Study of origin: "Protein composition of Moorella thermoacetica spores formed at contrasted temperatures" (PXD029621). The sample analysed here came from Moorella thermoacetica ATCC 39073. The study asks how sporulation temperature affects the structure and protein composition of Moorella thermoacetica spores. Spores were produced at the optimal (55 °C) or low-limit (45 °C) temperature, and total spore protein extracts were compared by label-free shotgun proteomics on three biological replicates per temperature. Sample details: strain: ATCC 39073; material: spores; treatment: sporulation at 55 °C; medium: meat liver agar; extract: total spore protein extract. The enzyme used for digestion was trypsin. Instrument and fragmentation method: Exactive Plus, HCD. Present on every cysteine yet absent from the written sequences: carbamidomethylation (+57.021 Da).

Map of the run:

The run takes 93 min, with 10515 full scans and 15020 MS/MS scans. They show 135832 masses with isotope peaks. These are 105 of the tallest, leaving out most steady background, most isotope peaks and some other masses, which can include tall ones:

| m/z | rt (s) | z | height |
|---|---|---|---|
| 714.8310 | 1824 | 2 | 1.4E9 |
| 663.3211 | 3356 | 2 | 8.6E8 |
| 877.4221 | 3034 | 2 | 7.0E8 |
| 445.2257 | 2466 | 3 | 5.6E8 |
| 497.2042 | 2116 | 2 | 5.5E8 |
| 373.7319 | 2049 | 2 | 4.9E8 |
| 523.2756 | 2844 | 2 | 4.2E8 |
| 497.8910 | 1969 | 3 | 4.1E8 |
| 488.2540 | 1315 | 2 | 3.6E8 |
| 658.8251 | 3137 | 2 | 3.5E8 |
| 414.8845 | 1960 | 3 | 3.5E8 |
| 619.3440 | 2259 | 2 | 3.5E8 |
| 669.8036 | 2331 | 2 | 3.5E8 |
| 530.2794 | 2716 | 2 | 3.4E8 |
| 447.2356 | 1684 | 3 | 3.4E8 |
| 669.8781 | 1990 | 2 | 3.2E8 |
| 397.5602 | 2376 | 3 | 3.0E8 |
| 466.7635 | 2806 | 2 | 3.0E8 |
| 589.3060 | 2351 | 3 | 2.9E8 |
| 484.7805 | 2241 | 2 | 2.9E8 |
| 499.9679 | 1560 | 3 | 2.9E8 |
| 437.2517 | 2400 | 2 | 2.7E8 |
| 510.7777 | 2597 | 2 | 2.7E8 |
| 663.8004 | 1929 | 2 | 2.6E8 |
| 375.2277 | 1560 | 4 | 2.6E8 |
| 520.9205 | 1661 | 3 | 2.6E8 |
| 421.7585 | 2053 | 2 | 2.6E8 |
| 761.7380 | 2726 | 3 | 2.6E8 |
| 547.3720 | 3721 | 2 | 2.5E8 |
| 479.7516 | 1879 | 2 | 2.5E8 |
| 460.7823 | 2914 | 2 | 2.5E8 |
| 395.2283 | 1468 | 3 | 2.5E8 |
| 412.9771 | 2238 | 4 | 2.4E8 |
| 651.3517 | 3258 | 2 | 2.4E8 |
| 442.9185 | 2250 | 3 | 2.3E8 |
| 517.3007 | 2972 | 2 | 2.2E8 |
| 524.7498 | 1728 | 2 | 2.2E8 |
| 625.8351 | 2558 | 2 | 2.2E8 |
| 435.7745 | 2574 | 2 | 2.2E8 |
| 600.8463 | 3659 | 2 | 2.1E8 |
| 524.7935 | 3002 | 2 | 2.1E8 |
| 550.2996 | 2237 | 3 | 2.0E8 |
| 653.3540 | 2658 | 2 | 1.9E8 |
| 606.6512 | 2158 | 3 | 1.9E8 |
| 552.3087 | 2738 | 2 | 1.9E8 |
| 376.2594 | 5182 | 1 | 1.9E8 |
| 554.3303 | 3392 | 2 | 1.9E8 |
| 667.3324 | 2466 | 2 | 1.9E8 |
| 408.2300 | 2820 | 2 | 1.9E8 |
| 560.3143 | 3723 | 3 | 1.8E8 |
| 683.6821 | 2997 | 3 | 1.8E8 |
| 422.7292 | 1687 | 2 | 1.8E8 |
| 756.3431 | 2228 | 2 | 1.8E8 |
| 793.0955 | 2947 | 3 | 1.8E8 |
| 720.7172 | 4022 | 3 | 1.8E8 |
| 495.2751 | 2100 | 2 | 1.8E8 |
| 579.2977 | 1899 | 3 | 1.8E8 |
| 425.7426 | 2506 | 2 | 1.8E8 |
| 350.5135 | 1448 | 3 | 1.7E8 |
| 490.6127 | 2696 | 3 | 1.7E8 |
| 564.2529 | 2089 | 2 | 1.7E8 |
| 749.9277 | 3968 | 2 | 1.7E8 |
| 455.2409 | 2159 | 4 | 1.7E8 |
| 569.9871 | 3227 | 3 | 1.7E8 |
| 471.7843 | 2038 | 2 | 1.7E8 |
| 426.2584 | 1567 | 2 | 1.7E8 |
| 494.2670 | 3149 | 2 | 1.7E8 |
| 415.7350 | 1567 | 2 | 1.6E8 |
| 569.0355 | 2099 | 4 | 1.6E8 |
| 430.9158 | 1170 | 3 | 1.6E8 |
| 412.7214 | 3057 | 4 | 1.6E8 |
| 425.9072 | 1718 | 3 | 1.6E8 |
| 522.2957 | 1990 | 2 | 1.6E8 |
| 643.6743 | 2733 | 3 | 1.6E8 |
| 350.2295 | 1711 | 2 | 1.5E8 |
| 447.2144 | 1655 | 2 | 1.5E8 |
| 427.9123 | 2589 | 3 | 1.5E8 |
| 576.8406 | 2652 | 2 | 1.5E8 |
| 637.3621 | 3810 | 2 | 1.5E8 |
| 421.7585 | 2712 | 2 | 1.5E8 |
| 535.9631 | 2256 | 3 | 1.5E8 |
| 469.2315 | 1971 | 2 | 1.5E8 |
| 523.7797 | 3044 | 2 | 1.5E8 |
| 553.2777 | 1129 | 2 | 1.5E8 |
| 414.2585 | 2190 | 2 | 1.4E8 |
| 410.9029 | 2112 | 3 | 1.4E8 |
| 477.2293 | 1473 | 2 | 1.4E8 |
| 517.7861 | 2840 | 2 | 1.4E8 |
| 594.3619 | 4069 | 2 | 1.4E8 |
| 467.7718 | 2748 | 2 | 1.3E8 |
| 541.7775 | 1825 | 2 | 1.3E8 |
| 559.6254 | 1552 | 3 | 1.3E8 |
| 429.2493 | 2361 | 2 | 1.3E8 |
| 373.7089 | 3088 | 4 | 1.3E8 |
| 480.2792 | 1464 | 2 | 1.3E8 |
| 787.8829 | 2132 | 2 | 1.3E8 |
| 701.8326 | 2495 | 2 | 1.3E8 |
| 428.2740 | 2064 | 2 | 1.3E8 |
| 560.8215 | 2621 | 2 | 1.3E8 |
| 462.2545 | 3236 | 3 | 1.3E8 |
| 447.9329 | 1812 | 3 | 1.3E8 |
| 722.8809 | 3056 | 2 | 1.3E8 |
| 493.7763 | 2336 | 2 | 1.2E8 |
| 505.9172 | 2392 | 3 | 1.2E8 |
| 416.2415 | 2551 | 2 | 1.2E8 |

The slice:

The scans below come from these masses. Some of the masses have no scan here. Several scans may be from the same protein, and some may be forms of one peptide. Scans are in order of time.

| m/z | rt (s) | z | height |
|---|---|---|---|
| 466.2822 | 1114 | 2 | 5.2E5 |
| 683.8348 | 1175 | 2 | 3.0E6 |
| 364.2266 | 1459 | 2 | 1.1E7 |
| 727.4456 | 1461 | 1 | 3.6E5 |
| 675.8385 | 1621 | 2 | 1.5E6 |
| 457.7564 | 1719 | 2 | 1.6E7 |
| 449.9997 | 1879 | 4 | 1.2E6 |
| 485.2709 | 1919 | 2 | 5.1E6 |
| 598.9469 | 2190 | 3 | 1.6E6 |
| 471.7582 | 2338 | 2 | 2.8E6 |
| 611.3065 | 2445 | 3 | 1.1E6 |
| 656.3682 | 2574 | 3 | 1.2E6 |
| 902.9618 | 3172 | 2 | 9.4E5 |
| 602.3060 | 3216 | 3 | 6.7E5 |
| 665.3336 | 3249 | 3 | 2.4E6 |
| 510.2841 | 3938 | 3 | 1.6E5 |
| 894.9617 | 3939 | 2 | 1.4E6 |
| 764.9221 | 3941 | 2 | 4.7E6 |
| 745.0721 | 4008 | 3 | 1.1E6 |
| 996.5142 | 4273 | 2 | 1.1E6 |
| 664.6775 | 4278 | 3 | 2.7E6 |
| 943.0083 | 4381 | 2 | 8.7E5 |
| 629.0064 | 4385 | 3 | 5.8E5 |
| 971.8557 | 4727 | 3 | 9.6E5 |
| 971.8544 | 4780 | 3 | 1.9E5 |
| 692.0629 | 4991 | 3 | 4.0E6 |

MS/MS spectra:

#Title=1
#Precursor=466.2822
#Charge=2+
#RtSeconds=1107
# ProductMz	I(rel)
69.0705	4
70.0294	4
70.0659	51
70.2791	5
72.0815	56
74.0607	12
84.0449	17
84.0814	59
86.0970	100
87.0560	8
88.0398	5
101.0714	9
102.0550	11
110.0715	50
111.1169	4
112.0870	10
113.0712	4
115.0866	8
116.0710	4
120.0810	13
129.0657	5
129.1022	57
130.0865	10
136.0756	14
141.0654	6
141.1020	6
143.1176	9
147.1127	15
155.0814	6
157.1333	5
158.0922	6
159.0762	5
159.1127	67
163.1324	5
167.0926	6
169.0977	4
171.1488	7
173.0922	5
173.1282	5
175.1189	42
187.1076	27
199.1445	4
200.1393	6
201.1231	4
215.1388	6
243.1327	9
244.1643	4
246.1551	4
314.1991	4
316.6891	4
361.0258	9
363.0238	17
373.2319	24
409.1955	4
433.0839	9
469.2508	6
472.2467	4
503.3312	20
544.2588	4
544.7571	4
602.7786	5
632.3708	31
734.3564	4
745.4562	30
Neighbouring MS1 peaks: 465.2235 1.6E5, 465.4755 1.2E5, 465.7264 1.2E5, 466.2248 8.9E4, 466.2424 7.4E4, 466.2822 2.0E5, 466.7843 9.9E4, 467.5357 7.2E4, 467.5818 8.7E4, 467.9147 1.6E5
Possible peptides:
1. SVIETVKR (confidence 98%)
Interpreted peaks: 175.1189: y1, 503.3312: y4, 632.3708: y5, 316.6891: y5++, 745.4562: y6, 373.2319: y6++, 187.1076: b2, 158.0922: y1-NH3, 169.0977: b2-H2O, 159.1127: a2, 173.1282: internal TV-CO, 201.1231: internal TV, 215.1388: internal IE-CO, 243.1327: internal IE, 72.0815: immonium V, 74.0607: immonium T, 84.0449: immonium E-H2O, 84.0814: immonium K-NH3, 86.0970: immonium L/I, 102.0550: immonium E, 112.0870: immonium R-NH3

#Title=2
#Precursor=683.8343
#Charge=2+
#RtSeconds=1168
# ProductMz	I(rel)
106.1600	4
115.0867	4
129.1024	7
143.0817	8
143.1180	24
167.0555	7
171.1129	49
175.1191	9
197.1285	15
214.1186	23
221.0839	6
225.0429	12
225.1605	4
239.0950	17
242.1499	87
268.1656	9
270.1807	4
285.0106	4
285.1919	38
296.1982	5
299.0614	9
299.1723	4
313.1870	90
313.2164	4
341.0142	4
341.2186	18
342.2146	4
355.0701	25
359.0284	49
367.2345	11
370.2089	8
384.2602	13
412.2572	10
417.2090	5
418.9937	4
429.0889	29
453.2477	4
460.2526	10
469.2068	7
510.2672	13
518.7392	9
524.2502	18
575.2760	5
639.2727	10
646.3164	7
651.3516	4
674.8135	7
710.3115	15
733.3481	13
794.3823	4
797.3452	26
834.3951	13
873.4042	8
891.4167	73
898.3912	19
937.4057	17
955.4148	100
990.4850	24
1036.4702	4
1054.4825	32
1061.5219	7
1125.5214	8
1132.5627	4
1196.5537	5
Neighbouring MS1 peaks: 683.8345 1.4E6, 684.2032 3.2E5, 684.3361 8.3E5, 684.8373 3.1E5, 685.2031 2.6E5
Possible peptides:
1. VAAAVGTSADTM(ox)TR (confidence 99%)
Interpreted peaks: 175.1191: y1, 524.2502: y4, 639.2727: y5, 710.3115: y6, 797.3452: y7, 898.3912: y8, 955.4148: y9, 1054.4825: y10, 1125.5214: y11, 1196.5537: y12, 171.1129: b2, 242.1499: b3, 313.1870: b4, 412.2572: b5, 460.2526: y4-CH4SO, 575.2760: y5-CH4SO, 646.3164: y6-CH4SO, 733.3481: y7-CH4SO, 834.3951: y8-CH4SO, 891.4167: y9-CH4SO, 937.4057: y9-H2O, 469.2068: y9-H2O++, 990.4850: y10-CH4SO, 1036.4702: y10-H2O, 518.7392: y10-H2O++, 1061.5219: y11-CH4SO, 1132.5627: y12-CH4SO, 143.1180: a2, 285.1919: a4, 384.2602: a5, 115.0867: internal AA-CO, 143.0817: internal AA, 214.1186: internal AAA, 299.1723: internal AAVG

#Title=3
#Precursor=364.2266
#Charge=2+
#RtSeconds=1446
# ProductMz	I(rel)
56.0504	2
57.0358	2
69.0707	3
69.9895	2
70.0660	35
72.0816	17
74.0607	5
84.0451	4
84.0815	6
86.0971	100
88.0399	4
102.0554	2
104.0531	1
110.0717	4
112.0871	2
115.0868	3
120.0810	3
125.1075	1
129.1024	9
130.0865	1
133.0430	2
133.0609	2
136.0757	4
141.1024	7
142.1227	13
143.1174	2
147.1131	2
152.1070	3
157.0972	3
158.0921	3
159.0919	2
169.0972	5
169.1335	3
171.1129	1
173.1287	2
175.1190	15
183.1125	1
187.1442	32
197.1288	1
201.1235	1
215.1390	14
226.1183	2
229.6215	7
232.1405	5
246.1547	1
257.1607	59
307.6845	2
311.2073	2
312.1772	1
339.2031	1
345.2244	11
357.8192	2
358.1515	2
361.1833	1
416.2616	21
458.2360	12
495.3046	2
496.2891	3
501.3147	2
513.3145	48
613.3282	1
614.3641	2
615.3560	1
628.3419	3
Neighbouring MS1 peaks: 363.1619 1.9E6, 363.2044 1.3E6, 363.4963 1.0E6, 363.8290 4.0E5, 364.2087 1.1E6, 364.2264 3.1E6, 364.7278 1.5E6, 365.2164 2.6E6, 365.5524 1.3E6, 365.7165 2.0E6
Possible peptides:
1. ITPAGLR (confidence 98%)
Interpreted peaks: 175.1190: y1, 345.2244: y3, 416.2616: y4, 513.3145: y5, 257.1607: y5++, 614.3641: y6, 307.6845: y6++, 215.1390: b2, 158.0921: y1-NH3, 496.2891: y5-NH3, 197.1288: b2-H2O, 187.1442: a2, 141.1024: internal PA-CO, 143.1174: internal GL-CO, 169.0972: internal PA, 171.1129: internal GL, 226.1183: internal PAG, 339.2031: internal PAGL, 70.0660: immonium P, 74.0607: immonium T, 86.0971: immonium L/I, 112.0871: immonium R-NH3

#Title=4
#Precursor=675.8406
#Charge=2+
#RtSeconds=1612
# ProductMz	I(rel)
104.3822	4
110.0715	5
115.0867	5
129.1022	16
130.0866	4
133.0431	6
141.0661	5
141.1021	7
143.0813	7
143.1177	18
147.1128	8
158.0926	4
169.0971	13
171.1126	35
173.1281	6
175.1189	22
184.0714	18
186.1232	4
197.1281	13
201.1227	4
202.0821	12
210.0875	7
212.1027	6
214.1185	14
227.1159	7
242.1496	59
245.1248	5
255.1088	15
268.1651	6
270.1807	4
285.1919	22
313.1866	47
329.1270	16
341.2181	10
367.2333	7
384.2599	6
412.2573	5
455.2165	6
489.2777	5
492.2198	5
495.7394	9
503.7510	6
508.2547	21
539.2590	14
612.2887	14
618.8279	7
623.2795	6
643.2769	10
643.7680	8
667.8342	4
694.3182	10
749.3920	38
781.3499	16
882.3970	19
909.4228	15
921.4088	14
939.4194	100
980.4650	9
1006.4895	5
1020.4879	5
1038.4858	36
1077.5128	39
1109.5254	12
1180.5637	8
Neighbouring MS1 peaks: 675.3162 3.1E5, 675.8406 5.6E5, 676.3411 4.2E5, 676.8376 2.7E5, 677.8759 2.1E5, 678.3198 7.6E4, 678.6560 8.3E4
Relative to scan 2, this peptide measures about 15.99 Da lighter. Recurring here: that scan's b2, b3, b4, b5 and y1. Moved by the same mass: scan 2's y4 to 508.2547, y5 to 623.2795, y6 to 694.3182, y7 to 781.3499, y8 to 882.3970.
Possible peptides:
1. VAAAVGTSADTMTR (confidence 99%)
Interpreted peaks: 175.1189: y1, 508.2547: y4, 623.2795: y5, 694.3182: y6, 781.3499: y7, 882.3970: y8, 939.4194: y9, 1038.4858: y10, 1109.5254: y11, 1180.5637: y12, 171.1126: b2, 242.1496: b3, 313.1866: b4, 412.2573: b5, 158.0926: y1-NH3, 921.4088: y9-H2O, 143.1177: a2, 285.1919: a4, 384.2599: a5, 115.0867: internal AA-CO, 143.0813: internal AA, 214.1185: internal AAA

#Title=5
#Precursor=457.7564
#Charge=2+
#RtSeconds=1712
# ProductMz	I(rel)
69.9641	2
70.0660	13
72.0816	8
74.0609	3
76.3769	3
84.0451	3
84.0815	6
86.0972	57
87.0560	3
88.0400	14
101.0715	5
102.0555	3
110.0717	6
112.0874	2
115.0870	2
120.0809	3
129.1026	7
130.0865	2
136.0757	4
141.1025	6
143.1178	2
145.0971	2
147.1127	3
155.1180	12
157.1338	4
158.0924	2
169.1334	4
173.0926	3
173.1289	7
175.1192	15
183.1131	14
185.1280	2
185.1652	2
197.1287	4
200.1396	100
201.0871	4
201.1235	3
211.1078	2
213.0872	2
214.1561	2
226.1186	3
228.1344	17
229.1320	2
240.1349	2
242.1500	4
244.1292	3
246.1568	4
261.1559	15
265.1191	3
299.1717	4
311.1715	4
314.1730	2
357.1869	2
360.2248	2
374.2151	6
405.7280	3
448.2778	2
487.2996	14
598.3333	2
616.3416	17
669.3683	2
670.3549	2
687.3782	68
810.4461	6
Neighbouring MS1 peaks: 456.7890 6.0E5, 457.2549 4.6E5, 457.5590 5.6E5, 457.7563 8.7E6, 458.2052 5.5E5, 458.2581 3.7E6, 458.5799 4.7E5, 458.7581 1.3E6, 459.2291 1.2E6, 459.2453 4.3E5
Possible peptides:
1. NIAELQAR (confidence 99%)
Interpreted peaks: 175.1192: y1, 246.1568: y2, 374.2151: y3, 487.2996: y4, 616.3416: y5, 687.3782: y6, 228.1344: b2, 299.1717: b3, 158.0924: y1-NH3, 229.1320: y2-NH3, 357.1869: y3-NH3, 598.3333: y5-H2O, 670.3549: y6-NH3, 211.1078: b2-NH3, 87.0560: a1, 200.1396: a2, 157.1338: internal IA-CO, 173.0926: internal AE-CO, 185.1280: internal IA, 201.0871: internal AE, 214.1561: internal LQ-CO, 242.1500: internal LQ, 314.1730: internal IAE, 84.0451: immonium E-H2O, 86.0972: immonium L/I, 101.0715: immonium Q, 102.0555: immonium E, 112.0874: immonium R-NH3

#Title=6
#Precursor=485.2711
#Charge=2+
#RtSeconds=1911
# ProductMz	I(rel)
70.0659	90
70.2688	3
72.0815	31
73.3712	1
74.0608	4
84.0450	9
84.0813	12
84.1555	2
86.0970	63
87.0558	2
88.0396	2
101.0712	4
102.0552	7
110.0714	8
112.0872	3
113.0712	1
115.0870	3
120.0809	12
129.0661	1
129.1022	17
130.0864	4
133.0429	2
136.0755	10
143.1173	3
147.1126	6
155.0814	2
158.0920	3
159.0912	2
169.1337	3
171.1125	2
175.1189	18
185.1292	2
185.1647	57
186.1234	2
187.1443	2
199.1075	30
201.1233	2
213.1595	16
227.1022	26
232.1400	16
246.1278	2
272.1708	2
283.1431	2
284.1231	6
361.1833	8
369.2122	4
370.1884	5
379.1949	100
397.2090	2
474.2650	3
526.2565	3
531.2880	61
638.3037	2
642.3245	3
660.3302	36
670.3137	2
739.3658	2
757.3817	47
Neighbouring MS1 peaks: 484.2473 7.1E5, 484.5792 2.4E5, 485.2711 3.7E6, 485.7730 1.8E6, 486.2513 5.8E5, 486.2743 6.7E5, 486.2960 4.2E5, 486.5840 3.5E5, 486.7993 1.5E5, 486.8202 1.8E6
Possible peptides:
1. LVPEGIEGR (confidence 99%)
Interpreted peaks: 175.1189: y1, 232.1400: y2, 361.1833: y3, 474.2650: y4, 531.2880: y5, 660.3302: y6, 757.3817: y7, 379.1949: y7++, 213.1595: b2, 158.0920: y1-NH3, 642.3245: y6-H2O, 739.3658: y7-H2O, 370.1884: y7-H2O++, 185.1647: a2, 143.1173: internal GI-CO, 171.1125: internal GI, 199.1075: internal PE-CO, 227.1022: internal PE, 284.1231: internal PEG, 397.2090: internal PEGI, 70.0659: immonium P, 72.0815: immonium V, 84.0450: immonium E-H2O, 86.0970: immonium L/I, 102.0552: immonium E, 112.0872: immonium R-NH3

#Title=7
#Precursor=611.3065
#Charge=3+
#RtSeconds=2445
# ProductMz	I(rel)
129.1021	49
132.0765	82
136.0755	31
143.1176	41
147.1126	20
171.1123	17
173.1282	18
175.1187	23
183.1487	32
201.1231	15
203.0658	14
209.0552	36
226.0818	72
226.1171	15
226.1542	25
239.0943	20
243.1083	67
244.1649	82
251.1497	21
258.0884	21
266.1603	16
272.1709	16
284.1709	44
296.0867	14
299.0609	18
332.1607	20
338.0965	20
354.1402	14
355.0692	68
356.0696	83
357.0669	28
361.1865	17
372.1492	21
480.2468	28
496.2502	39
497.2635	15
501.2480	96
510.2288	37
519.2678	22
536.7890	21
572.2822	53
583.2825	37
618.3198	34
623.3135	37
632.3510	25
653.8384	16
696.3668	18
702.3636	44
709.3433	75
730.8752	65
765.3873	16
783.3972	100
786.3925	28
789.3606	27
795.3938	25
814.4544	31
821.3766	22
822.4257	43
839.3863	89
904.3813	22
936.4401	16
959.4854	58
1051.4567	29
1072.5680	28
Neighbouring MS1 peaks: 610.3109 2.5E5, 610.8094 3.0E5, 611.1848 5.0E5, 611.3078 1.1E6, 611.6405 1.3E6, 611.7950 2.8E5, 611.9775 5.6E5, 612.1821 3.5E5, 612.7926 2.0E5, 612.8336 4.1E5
Possible peptides:
1. SEHGVITDPISLSPDHK (confidence 90%)
Interpreted peaks: 147.1126: y1, 284.1709: y2, 496.2502: y4, 583.2825: y5, 696.3668: y6, 783.3972: y7, 354.1402: b3, 510.2288: b5, 623.3135: b6, 839.3863: b8, 936.4401: b9, 129.1021: y1-H2O, 266.1603: y2-H2O, 765.3873: y7-H2O, 821.3766: b8-H2O

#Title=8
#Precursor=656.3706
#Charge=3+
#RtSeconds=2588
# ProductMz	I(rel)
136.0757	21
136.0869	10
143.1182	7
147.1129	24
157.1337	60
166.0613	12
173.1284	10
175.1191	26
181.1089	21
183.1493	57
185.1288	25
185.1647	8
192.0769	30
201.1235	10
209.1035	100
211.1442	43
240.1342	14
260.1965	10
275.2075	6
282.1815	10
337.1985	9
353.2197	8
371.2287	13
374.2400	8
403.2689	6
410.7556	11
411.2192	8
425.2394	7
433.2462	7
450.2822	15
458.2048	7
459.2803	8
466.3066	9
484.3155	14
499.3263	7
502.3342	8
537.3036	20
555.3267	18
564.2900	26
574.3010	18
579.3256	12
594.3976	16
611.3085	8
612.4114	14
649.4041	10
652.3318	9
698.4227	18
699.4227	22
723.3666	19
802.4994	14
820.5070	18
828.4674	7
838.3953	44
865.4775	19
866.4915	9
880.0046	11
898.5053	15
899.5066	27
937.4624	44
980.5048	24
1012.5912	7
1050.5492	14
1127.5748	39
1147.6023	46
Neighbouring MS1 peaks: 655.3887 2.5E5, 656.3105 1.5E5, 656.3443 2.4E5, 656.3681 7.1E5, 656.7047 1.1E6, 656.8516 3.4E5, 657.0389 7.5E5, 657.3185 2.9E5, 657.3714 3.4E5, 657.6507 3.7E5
Possible peptides:
1. AHKIEKLPLVDADYNLK (confidence 99%)
Interpreted peaks: 147.1129: y1, 260.1965: y2, 374.2400: y3, 537.3036: y4, 652.3318: y5, 723.3666: y6, 838.3953: y7, 937.4624: y8, 1050.5492: y9, 1147.6023: y10, 574.3010: y10++, 880.0046: y15++, 209.1035: b2, 337.1985: b3, 450.2822: b4, 579.3256: b5, 820.5070: b7, 410.7556: b7++, 459.2803: b8++, 802.4994: b7-H2O, 181.1089: a2, 183.1493: internal LP-CO, 211.1442: internal LP, 353.2197: internal KIE-H2O, 371.2287: internal KIE, 425.2394: internal PLVD, 484.3155: internal IEKL, 499.3263: internal KIEK, 611.3085: internal PLVDAD, 136.0757: immonium Y

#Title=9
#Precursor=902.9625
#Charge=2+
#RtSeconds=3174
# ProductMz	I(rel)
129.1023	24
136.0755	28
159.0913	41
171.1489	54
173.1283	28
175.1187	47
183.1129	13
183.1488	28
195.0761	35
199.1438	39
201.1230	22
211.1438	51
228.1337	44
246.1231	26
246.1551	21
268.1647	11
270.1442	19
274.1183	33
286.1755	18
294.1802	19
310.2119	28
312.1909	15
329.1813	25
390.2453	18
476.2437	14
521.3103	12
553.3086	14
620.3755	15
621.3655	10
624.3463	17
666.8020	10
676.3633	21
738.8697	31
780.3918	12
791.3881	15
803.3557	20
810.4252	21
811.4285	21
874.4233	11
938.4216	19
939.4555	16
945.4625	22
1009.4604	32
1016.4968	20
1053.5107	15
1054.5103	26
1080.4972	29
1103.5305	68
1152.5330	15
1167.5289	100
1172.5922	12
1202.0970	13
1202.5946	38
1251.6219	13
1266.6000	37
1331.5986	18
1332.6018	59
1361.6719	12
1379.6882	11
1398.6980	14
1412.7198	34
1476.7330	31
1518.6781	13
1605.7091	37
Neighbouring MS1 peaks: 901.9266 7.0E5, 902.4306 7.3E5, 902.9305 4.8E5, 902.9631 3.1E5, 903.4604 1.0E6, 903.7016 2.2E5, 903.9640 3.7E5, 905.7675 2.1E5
Possible peptides:
1. LNTPLVSAAM(ox)DTVTEAR (confidence 99%)
Interpreted peaks: 175.1187: y1, 246.1551: y2, 476.2437: y4, 676.3633: y6, 791.3881: y7, 938.4216: y8, 1009.4604: y9, 1080.4972: y10, 1167.5289: y11, 1266.6000: y12, 1379.6882: y13, 1476.7330: y14, 738.8697: y14++, 228.1337: b2, 329.1813: b3, 874.4233: y8-CH4SO, 945.4625: y9-CH4SO, 1016.4968: y10-CH4SO, 1103.5305: y11-CH4SO, 1202.5946: y12-CH4SO, 1361.6719: y13-H2O, 780.3918: y15-H2O++, 521.3103: b5-H2O, 620.3755: b6-H2O, 621.3655: b6-NH3, 294.1802: internal TPL-H2O, 310.2119: internal PLV, 312.1909: internal TPL
Probably mixed in: VVSWYDNEWAYSKR (2+, m/z 901.93): 199.1438: b2, 286.1755: b3, 390.2453: y3, 553.3086: y4, 624.3463: y5, 810.4252: y6, 1053.5107: y8, 1331.5986: y10

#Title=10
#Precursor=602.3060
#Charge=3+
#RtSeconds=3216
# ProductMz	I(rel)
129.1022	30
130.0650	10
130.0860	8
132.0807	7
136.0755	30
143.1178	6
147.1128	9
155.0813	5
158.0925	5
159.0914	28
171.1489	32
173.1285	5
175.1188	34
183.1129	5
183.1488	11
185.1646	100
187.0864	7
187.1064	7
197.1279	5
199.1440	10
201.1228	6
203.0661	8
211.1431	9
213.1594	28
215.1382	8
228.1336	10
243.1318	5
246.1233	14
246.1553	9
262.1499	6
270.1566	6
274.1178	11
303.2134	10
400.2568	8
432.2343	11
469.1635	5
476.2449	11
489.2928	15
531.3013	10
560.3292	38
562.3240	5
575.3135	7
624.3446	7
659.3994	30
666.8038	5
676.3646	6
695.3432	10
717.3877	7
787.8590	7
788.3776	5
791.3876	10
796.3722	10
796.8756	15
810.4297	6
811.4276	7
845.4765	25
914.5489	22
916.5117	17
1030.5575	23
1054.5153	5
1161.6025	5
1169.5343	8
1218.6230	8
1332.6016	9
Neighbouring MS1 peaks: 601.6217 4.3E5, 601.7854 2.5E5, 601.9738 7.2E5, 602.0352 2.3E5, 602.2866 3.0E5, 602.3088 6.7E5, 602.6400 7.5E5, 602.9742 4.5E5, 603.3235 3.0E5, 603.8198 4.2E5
Same neutral mass as scan 9, at another charge. Recurring here: scan 9's b2, y1, y2, y4, y6 and y7.
Possible peptides:
1. LNTPLVSAAM(ox)DTVTEAR (confidence 90%)
Interpreted peaks: 175.1188: y1, 246.1553: y2, 476.2449: y4, 575.3135: y5, 676.3646: y6, 791.3876: y7, 228.1336: b2, 158.0925: y1-NH3

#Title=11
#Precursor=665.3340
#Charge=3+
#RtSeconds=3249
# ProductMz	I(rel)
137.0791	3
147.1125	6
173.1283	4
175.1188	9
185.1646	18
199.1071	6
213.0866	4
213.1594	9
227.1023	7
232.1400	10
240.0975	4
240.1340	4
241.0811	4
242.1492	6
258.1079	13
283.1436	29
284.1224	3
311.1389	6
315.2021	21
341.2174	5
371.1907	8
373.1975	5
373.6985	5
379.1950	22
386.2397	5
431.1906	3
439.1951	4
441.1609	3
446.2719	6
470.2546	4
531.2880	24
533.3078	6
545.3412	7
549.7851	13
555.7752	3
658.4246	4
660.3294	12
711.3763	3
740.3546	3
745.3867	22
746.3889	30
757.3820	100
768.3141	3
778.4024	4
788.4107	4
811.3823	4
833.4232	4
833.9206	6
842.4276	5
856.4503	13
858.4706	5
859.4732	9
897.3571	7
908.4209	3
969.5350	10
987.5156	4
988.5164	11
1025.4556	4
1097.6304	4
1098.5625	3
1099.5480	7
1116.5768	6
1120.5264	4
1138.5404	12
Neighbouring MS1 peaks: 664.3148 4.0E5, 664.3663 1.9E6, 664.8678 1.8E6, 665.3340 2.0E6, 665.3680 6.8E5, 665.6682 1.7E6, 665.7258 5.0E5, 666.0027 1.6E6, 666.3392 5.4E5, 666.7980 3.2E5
Relative to scan 6, the neutral mass is about 1024.45 Da heavier. Recurring here: scan 6's y1, y2, y5, y6, y7 and y7++.
Possible peptides:
1. YFQEEAEKLVPEGIEGR (confidence 99%)
Interpreted peaks: 175.1188: y1, 232.1400: y2, 531.2880: y5, 660.3294: y6, 757.3820: y7, 379.1950: y7++, 856.4503: y8, 969.5350: y9, 1097.6304: y10, 778.4024: y14++, 842.4276: y15++, 311.1389: b2, 439.1951: b3, 768.3141: b6, 897.3571: b7, 1025.4556: b8, 1138.5404: b9, 740.3546: y7-NH3, 833.4232: y15-H2O++, 833.9206: y15-NH3++, 1120.5264: b9-H2O, 283.1436: a2, 199.1071: internal PE-CO, 227.1023: internal PE, 240.0975: internal QE-H2O, 258.1079: internal QE, 284.1224: internal PEG
Probably mixed in: VLQELPDFAPAK (2+, m/z 664.37): 147.1125: y1, 213.1594: b2, 315.2021: y3, 341.2174: b3, 386.2397: y4, 533.3078: y5, 745.3867: y7, 858.4706: y8, 987.5156: y9

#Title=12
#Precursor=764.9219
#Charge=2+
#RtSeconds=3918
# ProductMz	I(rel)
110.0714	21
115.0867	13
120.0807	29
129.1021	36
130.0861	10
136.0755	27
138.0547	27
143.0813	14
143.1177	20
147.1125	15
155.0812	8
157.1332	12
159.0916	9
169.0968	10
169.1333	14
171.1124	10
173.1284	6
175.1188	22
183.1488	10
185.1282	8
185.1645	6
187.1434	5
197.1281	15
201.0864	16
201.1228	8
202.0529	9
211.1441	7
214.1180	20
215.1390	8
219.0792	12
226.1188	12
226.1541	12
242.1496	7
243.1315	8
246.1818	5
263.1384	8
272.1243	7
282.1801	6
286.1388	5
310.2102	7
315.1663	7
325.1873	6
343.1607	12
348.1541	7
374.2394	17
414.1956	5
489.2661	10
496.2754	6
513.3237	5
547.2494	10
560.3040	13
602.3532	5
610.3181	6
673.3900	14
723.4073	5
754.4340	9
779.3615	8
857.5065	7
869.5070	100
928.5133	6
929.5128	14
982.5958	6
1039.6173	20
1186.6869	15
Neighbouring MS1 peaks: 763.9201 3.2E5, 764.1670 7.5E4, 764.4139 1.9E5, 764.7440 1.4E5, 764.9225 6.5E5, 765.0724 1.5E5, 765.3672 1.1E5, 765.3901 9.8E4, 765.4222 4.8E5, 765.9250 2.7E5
Possible peptides:
1. AAAEFGIPVIADGGIK (confidence 99%)
Interpreted peaks: 147.1125: y1, 374.2394: y4, 489.2661: y5, 560.3040: y6, 673.3900: y7, 869.5070: y9, 982.5958: y10, 1039.6173: y11, 1186.6869: y12, 143.0813: b2, 214.1180: b3, 343.1607: b4, 547.2494: b6, 129.1021: y1-H2O, 130.0861: y1-NH3, 115.0867: a2, 315.1663: a4, 143.1177: internal GI-CO, 157.1332: internal IA-CO, 169.1333: internal PV-CO, 171.1124: internal GI, 183.1488: internal IP-CO, 185.1282: internal IA, 197.1281: internal PV, 201.0864: internal AE, 211.1441: internal IP, 272.1243: internal AAE, 310.2102: internal IPV, 348.1541: internal AEF, 496.2754: internal PVIAD, 120.0807: immonium F

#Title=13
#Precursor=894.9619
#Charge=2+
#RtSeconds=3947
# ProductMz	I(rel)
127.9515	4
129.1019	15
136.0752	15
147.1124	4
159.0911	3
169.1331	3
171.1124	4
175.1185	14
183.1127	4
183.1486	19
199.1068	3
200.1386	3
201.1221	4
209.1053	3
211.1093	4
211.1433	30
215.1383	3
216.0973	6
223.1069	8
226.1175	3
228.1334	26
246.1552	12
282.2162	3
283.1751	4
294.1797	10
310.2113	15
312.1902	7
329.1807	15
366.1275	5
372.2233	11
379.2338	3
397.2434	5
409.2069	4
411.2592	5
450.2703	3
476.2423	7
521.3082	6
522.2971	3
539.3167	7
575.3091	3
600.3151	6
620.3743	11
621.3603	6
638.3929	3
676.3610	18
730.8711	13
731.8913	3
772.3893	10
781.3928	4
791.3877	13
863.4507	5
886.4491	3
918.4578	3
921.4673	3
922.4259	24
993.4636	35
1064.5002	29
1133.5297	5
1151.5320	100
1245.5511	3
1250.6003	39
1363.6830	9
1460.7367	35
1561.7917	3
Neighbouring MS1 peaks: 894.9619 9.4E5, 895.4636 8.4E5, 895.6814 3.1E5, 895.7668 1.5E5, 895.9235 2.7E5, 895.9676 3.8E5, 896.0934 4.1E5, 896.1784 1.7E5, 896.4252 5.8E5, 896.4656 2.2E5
Compared with scan 10, this peptide measures about 15.99 Da lighter. Shared peaks include that scan's b2, y1, y2, y4, y5, y6 and y7.
Possible peptides:
1. LNTPLVSAAMDTVTEAR (confidence 99%)
Interpreted peaks: 175.1185: y1, 246.1552: y2, 476.2423: y4, 575.3091: y5, 676.3610: y6, 791.3877: y7, 922.4259: y8, 993.4636: y9, 1064.5002: y10, 1151.5320: y11, 1250.6003: y12, 1363.6830: y13, 1460.7367: y14, 730.8711: y14++, 1561.7917: y15, 781.3928: y15++, 228.1334: b2, 329.1807: b3, 539.3167: b5, 1133.5297: y11-H2O, 772.3893: y15-H2O++, 211.1093: b2-NH3, 409.2069: b4-NH3, 521.3082: b5-H2O, 620.3743: b6-H2O, 621.3603: b6-NH3, 200.1386: a2, 886.4491: precursor-NH3++, 171.1124: internal TP-CO, 183.1127: internal TV-H2O, 183.1486: internal PL-CO, 199.1068: internal TP, 201.1221: internal TV, 211.1433: internal PL, 216.0973: internal NT, 294.1797: internal TPL-H2O, 310.2113: internal PLV, 312.1902: internal TPL, 397.2434: internal PLVS, 411.2592: internal TPLV

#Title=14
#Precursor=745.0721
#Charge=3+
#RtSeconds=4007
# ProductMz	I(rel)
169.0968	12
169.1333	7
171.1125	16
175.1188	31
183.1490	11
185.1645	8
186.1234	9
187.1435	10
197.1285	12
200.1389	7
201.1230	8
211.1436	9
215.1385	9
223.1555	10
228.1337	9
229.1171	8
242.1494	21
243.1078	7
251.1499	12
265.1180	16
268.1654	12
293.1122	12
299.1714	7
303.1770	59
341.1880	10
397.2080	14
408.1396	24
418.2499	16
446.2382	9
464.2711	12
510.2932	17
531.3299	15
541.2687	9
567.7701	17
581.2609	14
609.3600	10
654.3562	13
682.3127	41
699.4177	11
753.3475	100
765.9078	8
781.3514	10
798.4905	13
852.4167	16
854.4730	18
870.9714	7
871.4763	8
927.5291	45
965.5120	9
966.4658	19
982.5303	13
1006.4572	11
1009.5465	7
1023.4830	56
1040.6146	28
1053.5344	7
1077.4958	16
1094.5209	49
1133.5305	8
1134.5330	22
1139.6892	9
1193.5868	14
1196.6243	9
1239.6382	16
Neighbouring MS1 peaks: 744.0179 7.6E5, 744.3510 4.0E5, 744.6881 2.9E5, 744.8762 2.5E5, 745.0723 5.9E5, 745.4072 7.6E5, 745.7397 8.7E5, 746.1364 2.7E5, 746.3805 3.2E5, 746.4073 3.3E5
Possible peptides:
1. IKAAFPAVELVAGNVATYDGAR (confidence 99%)
Interpreted peaks: 175.1188: y1, 303.1770: y3, 581.2609: y5, 682.3127: y6, 753.3475: y7, 852.4167: y8, 966.4658: y9, 1023.4830: y10, 1094.5209: y11, 1193.5868: y12, 531.3299: b5, 699.4177: b7, 798.4905: b8, 927.5291: b9, 464.2711: b9++, 1040.6146: b10, 1139.6892: b11, 1006.4572: y10-NH3, 1077.4958: y11-NH3, 169.0968: internal PA, 171.1125: internal AV, 200.1389: internal KA, 201.1230: internal VE-CO, 228.1337: internal VAG, 229.1171: internal VE, 243.1078: internal AGN, 265.1180: internal TY, 268.1654: internal PAV, 397.2080: internal PAVE, 510.2932: internal PAVEL, 609.3600: internal PAVELV

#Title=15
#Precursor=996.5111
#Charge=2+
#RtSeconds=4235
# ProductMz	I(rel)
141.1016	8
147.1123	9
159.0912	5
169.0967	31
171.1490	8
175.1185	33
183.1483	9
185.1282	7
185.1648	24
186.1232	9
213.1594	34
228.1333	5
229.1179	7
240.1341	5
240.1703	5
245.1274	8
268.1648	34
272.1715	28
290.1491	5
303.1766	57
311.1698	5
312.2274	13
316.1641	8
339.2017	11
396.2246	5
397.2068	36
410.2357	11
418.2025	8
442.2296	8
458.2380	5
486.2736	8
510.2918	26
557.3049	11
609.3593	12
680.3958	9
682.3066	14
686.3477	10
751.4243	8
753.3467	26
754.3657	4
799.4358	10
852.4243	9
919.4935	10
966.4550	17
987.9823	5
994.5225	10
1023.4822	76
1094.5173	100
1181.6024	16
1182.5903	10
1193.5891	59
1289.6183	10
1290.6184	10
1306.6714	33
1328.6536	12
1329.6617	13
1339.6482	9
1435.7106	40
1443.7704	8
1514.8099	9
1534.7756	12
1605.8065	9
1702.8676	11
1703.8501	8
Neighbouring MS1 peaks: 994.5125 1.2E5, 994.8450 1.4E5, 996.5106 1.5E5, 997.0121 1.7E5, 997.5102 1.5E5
Against scan 14, this peptide measures about 241.19 Da lighter. Recurring here: scan 14's y3, y6, y7, y8, y9, y10, y11 and y12. Shifted by that mass: scan 14's b5 to 290.1491 (b3 here), b7 to 458.2380 (b5 here), b8 to 557.3049 (b6 here), b9 to 686.3477 (b7 here), b10 to 799.4358 (b8 here).
Possible peptides:
1. AAFPAVELVAGNVATYDGAR (confidence 99%)
Interpreted peaks: 175.1185: y1, 303.1766: y3, 418.2025: y4, 682.3066: y6, 753.3467: y7, 852.4243: y8, 966.4550: y9, 1023.4822: y10, 1094.5173: y11, 1193.5891: y12, 1306.6714: y13, 1435.7106: y14, 1534.7756: y15, 1605.8065: y16, 1702.8676: y17, 290.1491: b3, 458.2380: b5, 557.3049: b6, 686.3477: b7, 799.4358: b8, 141.1016: internal PA-CO, 169.0967: internal PA, 185.1648: internal LV-CO, 213.1594: internal LV, 228.1333: internal VAG, 229.1179: internal VE, 245.1274: internal FP, 268.1648: internal PAV, 316.1641: internal AFP, 397.2068: internal PAVE, 510.2918: internal PAVEL, 609.3593: internal PAVELV

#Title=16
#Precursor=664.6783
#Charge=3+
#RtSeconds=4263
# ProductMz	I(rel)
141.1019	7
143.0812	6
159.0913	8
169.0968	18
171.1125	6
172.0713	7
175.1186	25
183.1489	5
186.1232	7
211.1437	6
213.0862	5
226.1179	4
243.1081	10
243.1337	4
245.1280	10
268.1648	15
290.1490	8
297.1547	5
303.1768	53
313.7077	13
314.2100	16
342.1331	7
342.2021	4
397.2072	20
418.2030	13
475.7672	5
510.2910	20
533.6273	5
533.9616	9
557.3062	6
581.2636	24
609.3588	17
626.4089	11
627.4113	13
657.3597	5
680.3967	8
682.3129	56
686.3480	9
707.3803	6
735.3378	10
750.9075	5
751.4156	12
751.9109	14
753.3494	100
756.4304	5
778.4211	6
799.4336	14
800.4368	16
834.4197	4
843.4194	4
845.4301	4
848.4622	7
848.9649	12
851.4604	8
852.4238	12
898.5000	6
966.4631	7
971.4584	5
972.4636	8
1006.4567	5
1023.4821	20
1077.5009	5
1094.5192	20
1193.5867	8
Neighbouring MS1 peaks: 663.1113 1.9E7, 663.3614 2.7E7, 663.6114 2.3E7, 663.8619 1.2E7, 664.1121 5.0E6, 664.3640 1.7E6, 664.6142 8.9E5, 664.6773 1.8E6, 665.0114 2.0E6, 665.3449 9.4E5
The same neutral mass as scan 15, in a different charge state and at about the same time. Recurring here: that scan's y4, y6, y7, y8, y9, y10, y11 and y12.
Possible peptides:
1. AAFPAVELVAGNVATYDGAR (confidence 99%)
Interpreted peaks: 175.1186: y1, 303.1768: y3, 418.2030: y4, 581.2636: y5, 682.3129: y6, 753.3494: y7, 852.4238: y8, 966.4631: y9, 1023.4821: y10, 1094.5192: y11, 1193.5867: y12, 143.0812: b2, 290.1490: b3, 557.3062: b6, 686.3480: b7, 799.4336: b8, 898.5000: b9, 735.3378: y7-H2O, 1006.4567: y10-NH3, 1077.5009: y11-NH3, 843.4194: y17-NH3++, 141.1019: internal PA-CO, 169.0968: internal PA, 171.1125: internal AV, 172.0713: internal GN, 243.1081: internal AGN, 243.1337: internal EL, 245.1280: internal FP, 268.1648: internal PAV, 342.2021: internal VEL, 397.2072: internal PAVE, 510.2910: internal PAVEL, 609.3588: internal PAVELV

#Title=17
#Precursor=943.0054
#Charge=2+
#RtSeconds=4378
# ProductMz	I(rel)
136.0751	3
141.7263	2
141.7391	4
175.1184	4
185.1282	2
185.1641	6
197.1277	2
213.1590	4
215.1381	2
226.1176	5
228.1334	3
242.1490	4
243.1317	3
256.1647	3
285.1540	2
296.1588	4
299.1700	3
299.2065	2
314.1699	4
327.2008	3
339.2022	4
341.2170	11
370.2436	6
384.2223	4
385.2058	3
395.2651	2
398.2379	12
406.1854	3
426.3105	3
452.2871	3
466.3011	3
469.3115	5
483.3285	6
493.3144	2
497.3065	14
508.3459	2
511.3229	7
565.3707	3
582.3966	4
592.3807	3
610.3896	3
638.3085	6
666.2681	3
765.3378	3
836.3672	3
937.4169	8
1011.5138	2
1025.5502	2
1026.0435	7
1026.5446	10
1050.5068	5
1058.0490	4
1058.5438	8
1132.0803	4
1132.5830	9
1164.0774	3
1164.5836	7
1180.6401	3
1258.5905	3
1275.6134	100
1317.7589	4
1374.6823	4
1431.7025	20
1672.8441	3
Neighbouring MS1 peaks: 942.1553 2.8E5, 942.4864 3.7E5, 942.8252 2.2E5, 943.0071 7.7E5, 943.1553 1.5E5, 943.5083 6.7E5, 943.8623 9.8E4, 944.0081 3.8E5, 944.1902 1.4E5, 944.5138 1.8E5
Possible peptides:
1. VIAGIGVPQITAVMECAR (confidence 99%)
Interpreted peaks: 175.1184: y1, 406.1854: y3, 666.2681: y5, 765.3378: y6, 836.3672: y7, 937.4169: y8, 1050.5068: y9, 1275.6134: y11, 638.3085: y11++, 1374.6823: y12, 1431.7025: y13, 1672.8441: y16, 213.1590: b2, 341.2170: b4, 511.3229: b6, 610.3896: b7, 1258.5905: y11-NH3, 493.3144: b6-H2O, 592.3807: b7-H2O, 185.1641: a2, 483.3285: a6, 582.3966: a7, 185.1282: internal IA, 197.1277: internal VP, 215.1381: internal IT, 226.1176: internal PQ, 228.1334: internal GIG, 242.1490: internal QI, 299.1700: internal AGIG, 327.2008: internal GIGV, 339.2022: internal PQI

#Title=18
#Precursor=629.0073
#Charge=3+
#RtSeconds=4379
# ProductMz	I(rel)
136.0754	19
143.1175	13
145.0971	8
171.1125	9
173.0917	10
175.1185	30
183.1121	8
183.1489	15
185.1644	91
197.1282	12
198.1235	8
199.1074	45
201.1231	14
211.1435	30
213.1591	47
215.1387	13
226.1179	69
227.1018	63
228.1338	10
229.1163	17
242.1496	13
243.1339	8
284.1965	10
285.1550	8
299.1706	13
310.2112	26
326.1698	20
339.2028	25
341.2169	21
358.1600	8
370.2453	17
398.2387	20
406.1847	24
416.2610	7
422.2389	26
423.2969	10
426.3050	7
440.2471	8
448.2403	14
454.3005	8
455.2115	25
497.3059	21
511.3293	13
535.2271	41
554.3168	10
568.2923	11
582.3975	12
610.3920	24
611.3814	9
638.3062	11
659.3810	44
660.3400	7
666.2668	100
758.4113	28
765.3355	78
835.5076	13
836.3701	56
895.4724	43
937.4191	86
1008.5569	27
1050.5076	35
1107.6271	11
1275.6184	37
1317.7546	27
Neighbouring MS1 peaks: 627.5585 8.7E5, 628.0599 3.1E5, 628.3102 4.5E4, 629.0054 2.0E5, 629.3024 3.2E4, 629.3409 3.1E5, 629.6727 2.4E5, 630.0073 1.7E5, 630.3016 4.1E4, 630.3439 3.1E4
Same neutral mass as scan 17, at another charge and at about the same time. Recurring here: that scan's y3, y5, y6, y7, y8, y9, y11 and y11++.
Possible peptides:
1. VIAGIGVPQITAVMECAR (confidence 99%)
Interpreted peaks: 175.1185: y1, 406.1847: y3, 535.2271: y4, 666.2668: y5, 765.3355: y6, 836.3701: y7, 937.4191: y8, 1050.5076: y9, 1275.6184: y11, 638.3062: y11++, 213.1591: b2, 284.1965: b3, 341.2169: b4, 454.3005: b5, 610.3920: b7, 835.5076: b9, 185.1644: a2, 426.3050: a5, 582.3975: a7, 143.1175: internal GI-CO, 145.0971: internal TA-CO, 171.1125: internal GI, 173.0917: internal TA, 197.1282: internal VP, 198.1235: internal PQ-CO, 215.1387: internal IT, 226.1179: internal PQ, 228.1338: internal GIG, 242.1496: internal QI, 299.1706: internal AGIG, 339.2028: internal PQI, 440.2471: internal PQIT

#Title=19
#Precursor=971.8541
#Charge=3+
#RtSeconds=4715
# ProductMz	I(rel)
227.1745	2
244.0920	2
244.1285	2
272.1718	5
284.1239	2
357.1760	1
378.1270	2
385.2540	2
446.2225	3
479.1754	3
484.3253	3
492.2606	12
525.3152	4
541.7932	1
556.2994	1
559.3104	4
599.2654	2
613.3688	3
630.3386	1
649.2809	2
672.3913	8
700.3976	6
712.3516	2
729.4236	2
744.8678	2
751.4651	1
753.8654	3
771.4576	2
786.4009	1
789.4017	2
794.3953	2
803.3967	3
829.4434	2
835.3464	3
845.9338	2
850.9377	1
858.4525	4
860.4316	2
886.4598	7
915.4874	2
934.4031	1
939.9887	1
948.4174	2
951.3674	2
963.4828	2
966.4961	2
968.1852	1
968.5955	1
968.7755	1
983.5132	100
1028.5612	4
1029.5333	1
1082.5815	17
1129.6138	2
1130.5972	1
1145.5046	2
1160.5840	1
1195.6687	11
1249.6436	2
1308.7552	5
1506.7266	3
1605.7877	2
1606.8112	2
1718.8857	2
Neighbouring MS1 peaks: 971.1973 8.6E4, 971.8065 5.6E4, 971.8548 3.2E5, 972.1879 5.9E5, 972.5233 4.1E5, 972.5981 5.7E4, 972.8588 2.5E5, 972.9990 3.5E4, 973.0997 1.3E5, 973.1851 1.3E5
Possible peptides:
1. TTDKIIGEGLTFDDVLLVPGESEVLPR (confidence 99%)
Interpreted peaks: 272.1718: y2, 385.2540: y3, 484.3253: y4, 613.3688: y5, 700.3976: y6, 829.4434: y7, 886.4598: y8, 983.5132: y9, 492.2606: y9++, 1082.5815: y10, 541.7932: y10++, 1195.6687: y11, 1308.7552: y12, 446.2225: b4, 559.3104: b5, 672.3913: b6, 729.4236: b7, 858.4525: b8, 915.4874: b9, 1028.5612: b10, 1129.6138: b11, 1506.7266: b14, 753.8654: b14++, 1605.7877: b15, 803.3967: b15++, 1718.8857: b16, 966.4961: y9-NH3, 556.2994: b11-H2O++, 630.3386: b12-NH3++, 744.8678: b14-H2O++, 794.3953: b15-H2O++, 850.9377: b16-H2O++, 227.1745: internal II, 244.0920: internal GEG, 244.1285: internal DK, 284.1239: internal PGE, 357.1760: internal IGEG, 378.1270: internal FDD, 479.1754: internal TFDD, 599.2654: internal PGESEV

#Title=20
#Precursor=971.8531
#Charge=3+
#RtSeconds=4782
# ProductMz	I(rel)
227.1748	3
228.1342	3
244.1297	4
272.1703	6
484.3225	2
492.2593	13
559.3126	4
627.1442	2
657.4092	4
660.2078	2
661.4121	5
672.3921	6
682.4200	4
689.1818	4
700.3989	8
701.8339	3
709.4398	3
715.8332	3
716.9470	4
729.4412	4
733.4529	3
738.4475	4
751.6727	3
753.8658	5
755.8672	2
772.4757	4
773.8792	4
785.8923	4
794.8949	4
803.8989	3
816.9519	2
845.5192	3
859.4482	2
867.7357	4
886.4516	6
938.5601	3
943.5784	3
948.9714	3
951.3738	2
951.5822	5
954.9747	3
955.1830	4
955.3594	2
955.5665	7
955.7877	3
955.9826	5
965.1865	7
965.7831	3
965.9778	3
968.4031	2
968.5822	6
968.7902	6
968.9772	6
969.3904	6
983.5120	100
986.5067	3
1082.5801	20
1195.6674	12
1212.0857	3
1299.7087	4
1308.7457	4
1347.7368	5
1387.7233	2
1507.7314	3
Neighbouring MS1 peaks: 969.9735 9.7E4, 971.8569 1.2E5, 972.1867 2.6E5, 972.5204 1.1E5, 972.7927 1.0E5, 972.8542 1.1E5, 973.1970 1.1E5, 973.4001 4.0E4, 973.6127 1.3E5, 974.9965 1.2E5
The same precursor as scan 19. Shared peaks include scan 19's y4, y6, y8, y9, y9++, y10, y11 and y12.
Possible peptides:
1. TTDKIIGEGLTFDDVLLVPGESEVLPR (confidence 90%)
Interpreted peaks: 272.1703: y2, 484.3225: y4, 700.3989: y6, 886.4516: y8, 983.5120: y9, 492.2593: y9++, 1082.5801: y10, 1195.6674: y11, 1308.7457: y12, 559.3126: b5, 672.3921: b6, 753.8658: b14++, 794.8949: b15-NH3++, 227.1748: internal II, 244.1297: internal DK

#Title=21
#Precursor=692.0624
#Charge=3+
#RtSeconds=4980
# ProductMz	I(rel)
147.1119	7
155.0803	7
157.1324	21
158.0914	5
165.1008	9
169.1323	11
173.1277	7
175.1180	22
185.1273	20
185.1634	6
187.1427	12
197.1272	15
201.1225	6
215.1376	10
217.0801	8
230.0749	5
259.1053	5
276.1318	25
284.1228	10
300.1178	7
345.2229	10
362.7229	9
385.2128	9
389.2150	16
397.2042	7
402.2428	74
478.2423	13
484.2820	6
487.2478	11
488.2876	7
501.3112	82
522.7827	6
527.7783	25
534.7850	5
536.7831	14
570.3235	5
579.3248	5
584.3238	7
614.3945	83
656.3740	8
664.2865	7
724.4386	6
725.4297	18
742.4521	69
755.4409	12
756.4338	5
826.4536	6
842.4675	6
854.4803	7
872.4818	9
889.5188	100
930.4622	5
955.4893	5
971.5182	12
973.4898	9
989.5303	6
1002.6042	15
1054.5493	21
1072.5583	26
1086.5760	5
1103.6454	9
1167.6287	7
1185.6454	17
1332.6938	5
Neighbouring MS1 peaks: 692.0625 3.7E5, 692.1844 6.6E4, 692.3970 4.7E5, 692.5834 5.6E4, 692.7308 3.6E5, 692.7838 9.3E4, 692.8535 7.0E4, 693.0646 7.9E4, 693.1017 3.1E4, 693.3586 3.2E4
Possible peptides:
1. VPYKGPLSETIFQLVGGLR (confidence 99%)
Interpreted peaks: 175.1180: y1, 345.2229: y3, 402.2428: y4, 501.3112: y5, 614.3945: y6, 742.4521: y7, 889.5188: y8, 1002.6042: y9, 1103.6454: y10, 197.1272: b2, 488.2876: b4, 755.4409: b7, 842.4675: b8, 971.5182: b9, 1072.5583: b10, 536.7831: b10++, 1185.6454: b11, 158.0914: y1-NH3, 385.2128: y4-NH3, 484.2820: y5-NH3, 725.4297: y7-NH3, 756.4338: y14-H2O++, 1054.5493: b10-H2O, 527.7783: b10-H2O++, 1167.6287: b11-H2O, 584.3238: b11-H2O++, 169.1323: a2, 155.0803: internal GP, 173.1277: internal LS-CO, 187.1427: internal TI-CO, 201.1225: internal LS, 215.1376: internal TI, 217.0801: internal SE, 276.1318: internal FQ, 389.2150: internal PYK, 656.3740: internal PYKGPL

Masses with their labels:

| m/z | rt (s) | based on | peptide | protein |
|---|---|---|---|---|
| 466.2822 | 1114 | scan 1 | SVIETVKR | guaB |
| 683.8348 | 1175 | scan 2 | VAAAVGTSADTM(ox)TR | guaB |
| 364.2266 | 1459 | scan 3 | ITPAGLR | guaB |
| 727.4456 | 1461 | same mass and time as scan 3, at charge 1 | ITPAGLR | guaB |
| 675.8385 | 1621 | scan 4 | VAAAVGTSADTMTR | guaB |
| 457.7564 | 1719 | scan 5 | NIAELQAR | guaB |
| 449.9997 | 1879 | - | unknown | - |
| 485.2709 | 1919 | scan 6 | LVPEGIEGR | guaB |
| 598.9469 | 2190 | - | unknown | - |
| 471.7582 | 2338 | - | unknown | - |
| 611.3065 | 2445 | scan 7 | SEHGVITDPISLSPDHK | guaB |
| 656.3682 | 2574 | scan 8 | AHKIEKLPLVDADYNLK | guaB |
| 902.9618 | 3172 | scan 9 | LNTPLVSAAM(ox)DTVTEAR | guaB |
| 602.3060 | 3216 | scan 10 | LNTPLVSAAM(ox)DTVTEAR | guaB |
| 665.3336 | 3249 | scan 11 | YFQEEAEKLVPEGIEGR | guaB |
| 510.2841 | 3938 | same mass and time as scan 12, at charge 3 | AAAEFGIPVIADGGIK | guaB |
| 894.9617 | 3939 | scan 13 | LNTPLVSAAMDTVTEAR | guaB |
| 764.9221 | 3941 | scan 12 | AAAEFGIPVIADGGIK | guaB |
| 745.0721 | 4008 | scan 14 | IKAAFPAVELVAGNVATYDGAR | guaB |
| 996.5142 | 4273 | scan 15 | AAFPAVELVAGNVATYDGAR | guaB |
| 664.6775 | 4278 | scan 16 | AAFPAVELVAGNVATYDGAR | guaB |
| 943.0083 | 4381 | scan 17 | VIAGIGVPQITAVMECAR | guaB |
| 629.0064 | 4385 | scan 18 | VIAGIGVPQITAVMECAR | guaB |
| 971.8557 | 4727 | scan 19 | TTDKIIGEGLTFDDVLLVPGESEVLPR | guaB |
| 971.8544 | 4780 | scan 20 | TTDKIIGEGLTFDDVLLVPGESEVLPR | guaB |
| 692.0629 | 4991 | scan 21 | VPYKGPLSETIFQLVGGLR | guaB |

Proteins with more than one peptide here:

- Scans 1, 2, 3, 4, 5, 6, 7, 8, 9, 10, 11, 12, 13, 14, 15, 16, 17, 18, 19, 20 and 21: 15 peptides of Inosine-5'-monophosphate dehydrogenase (guaB, Q2RJG7). These scans cover residues 2-28, 42-58, 91-107, 177-193, 220-233, 256-285, 309-342, 402-437, 447-454 and 460-466 of its 485 residues.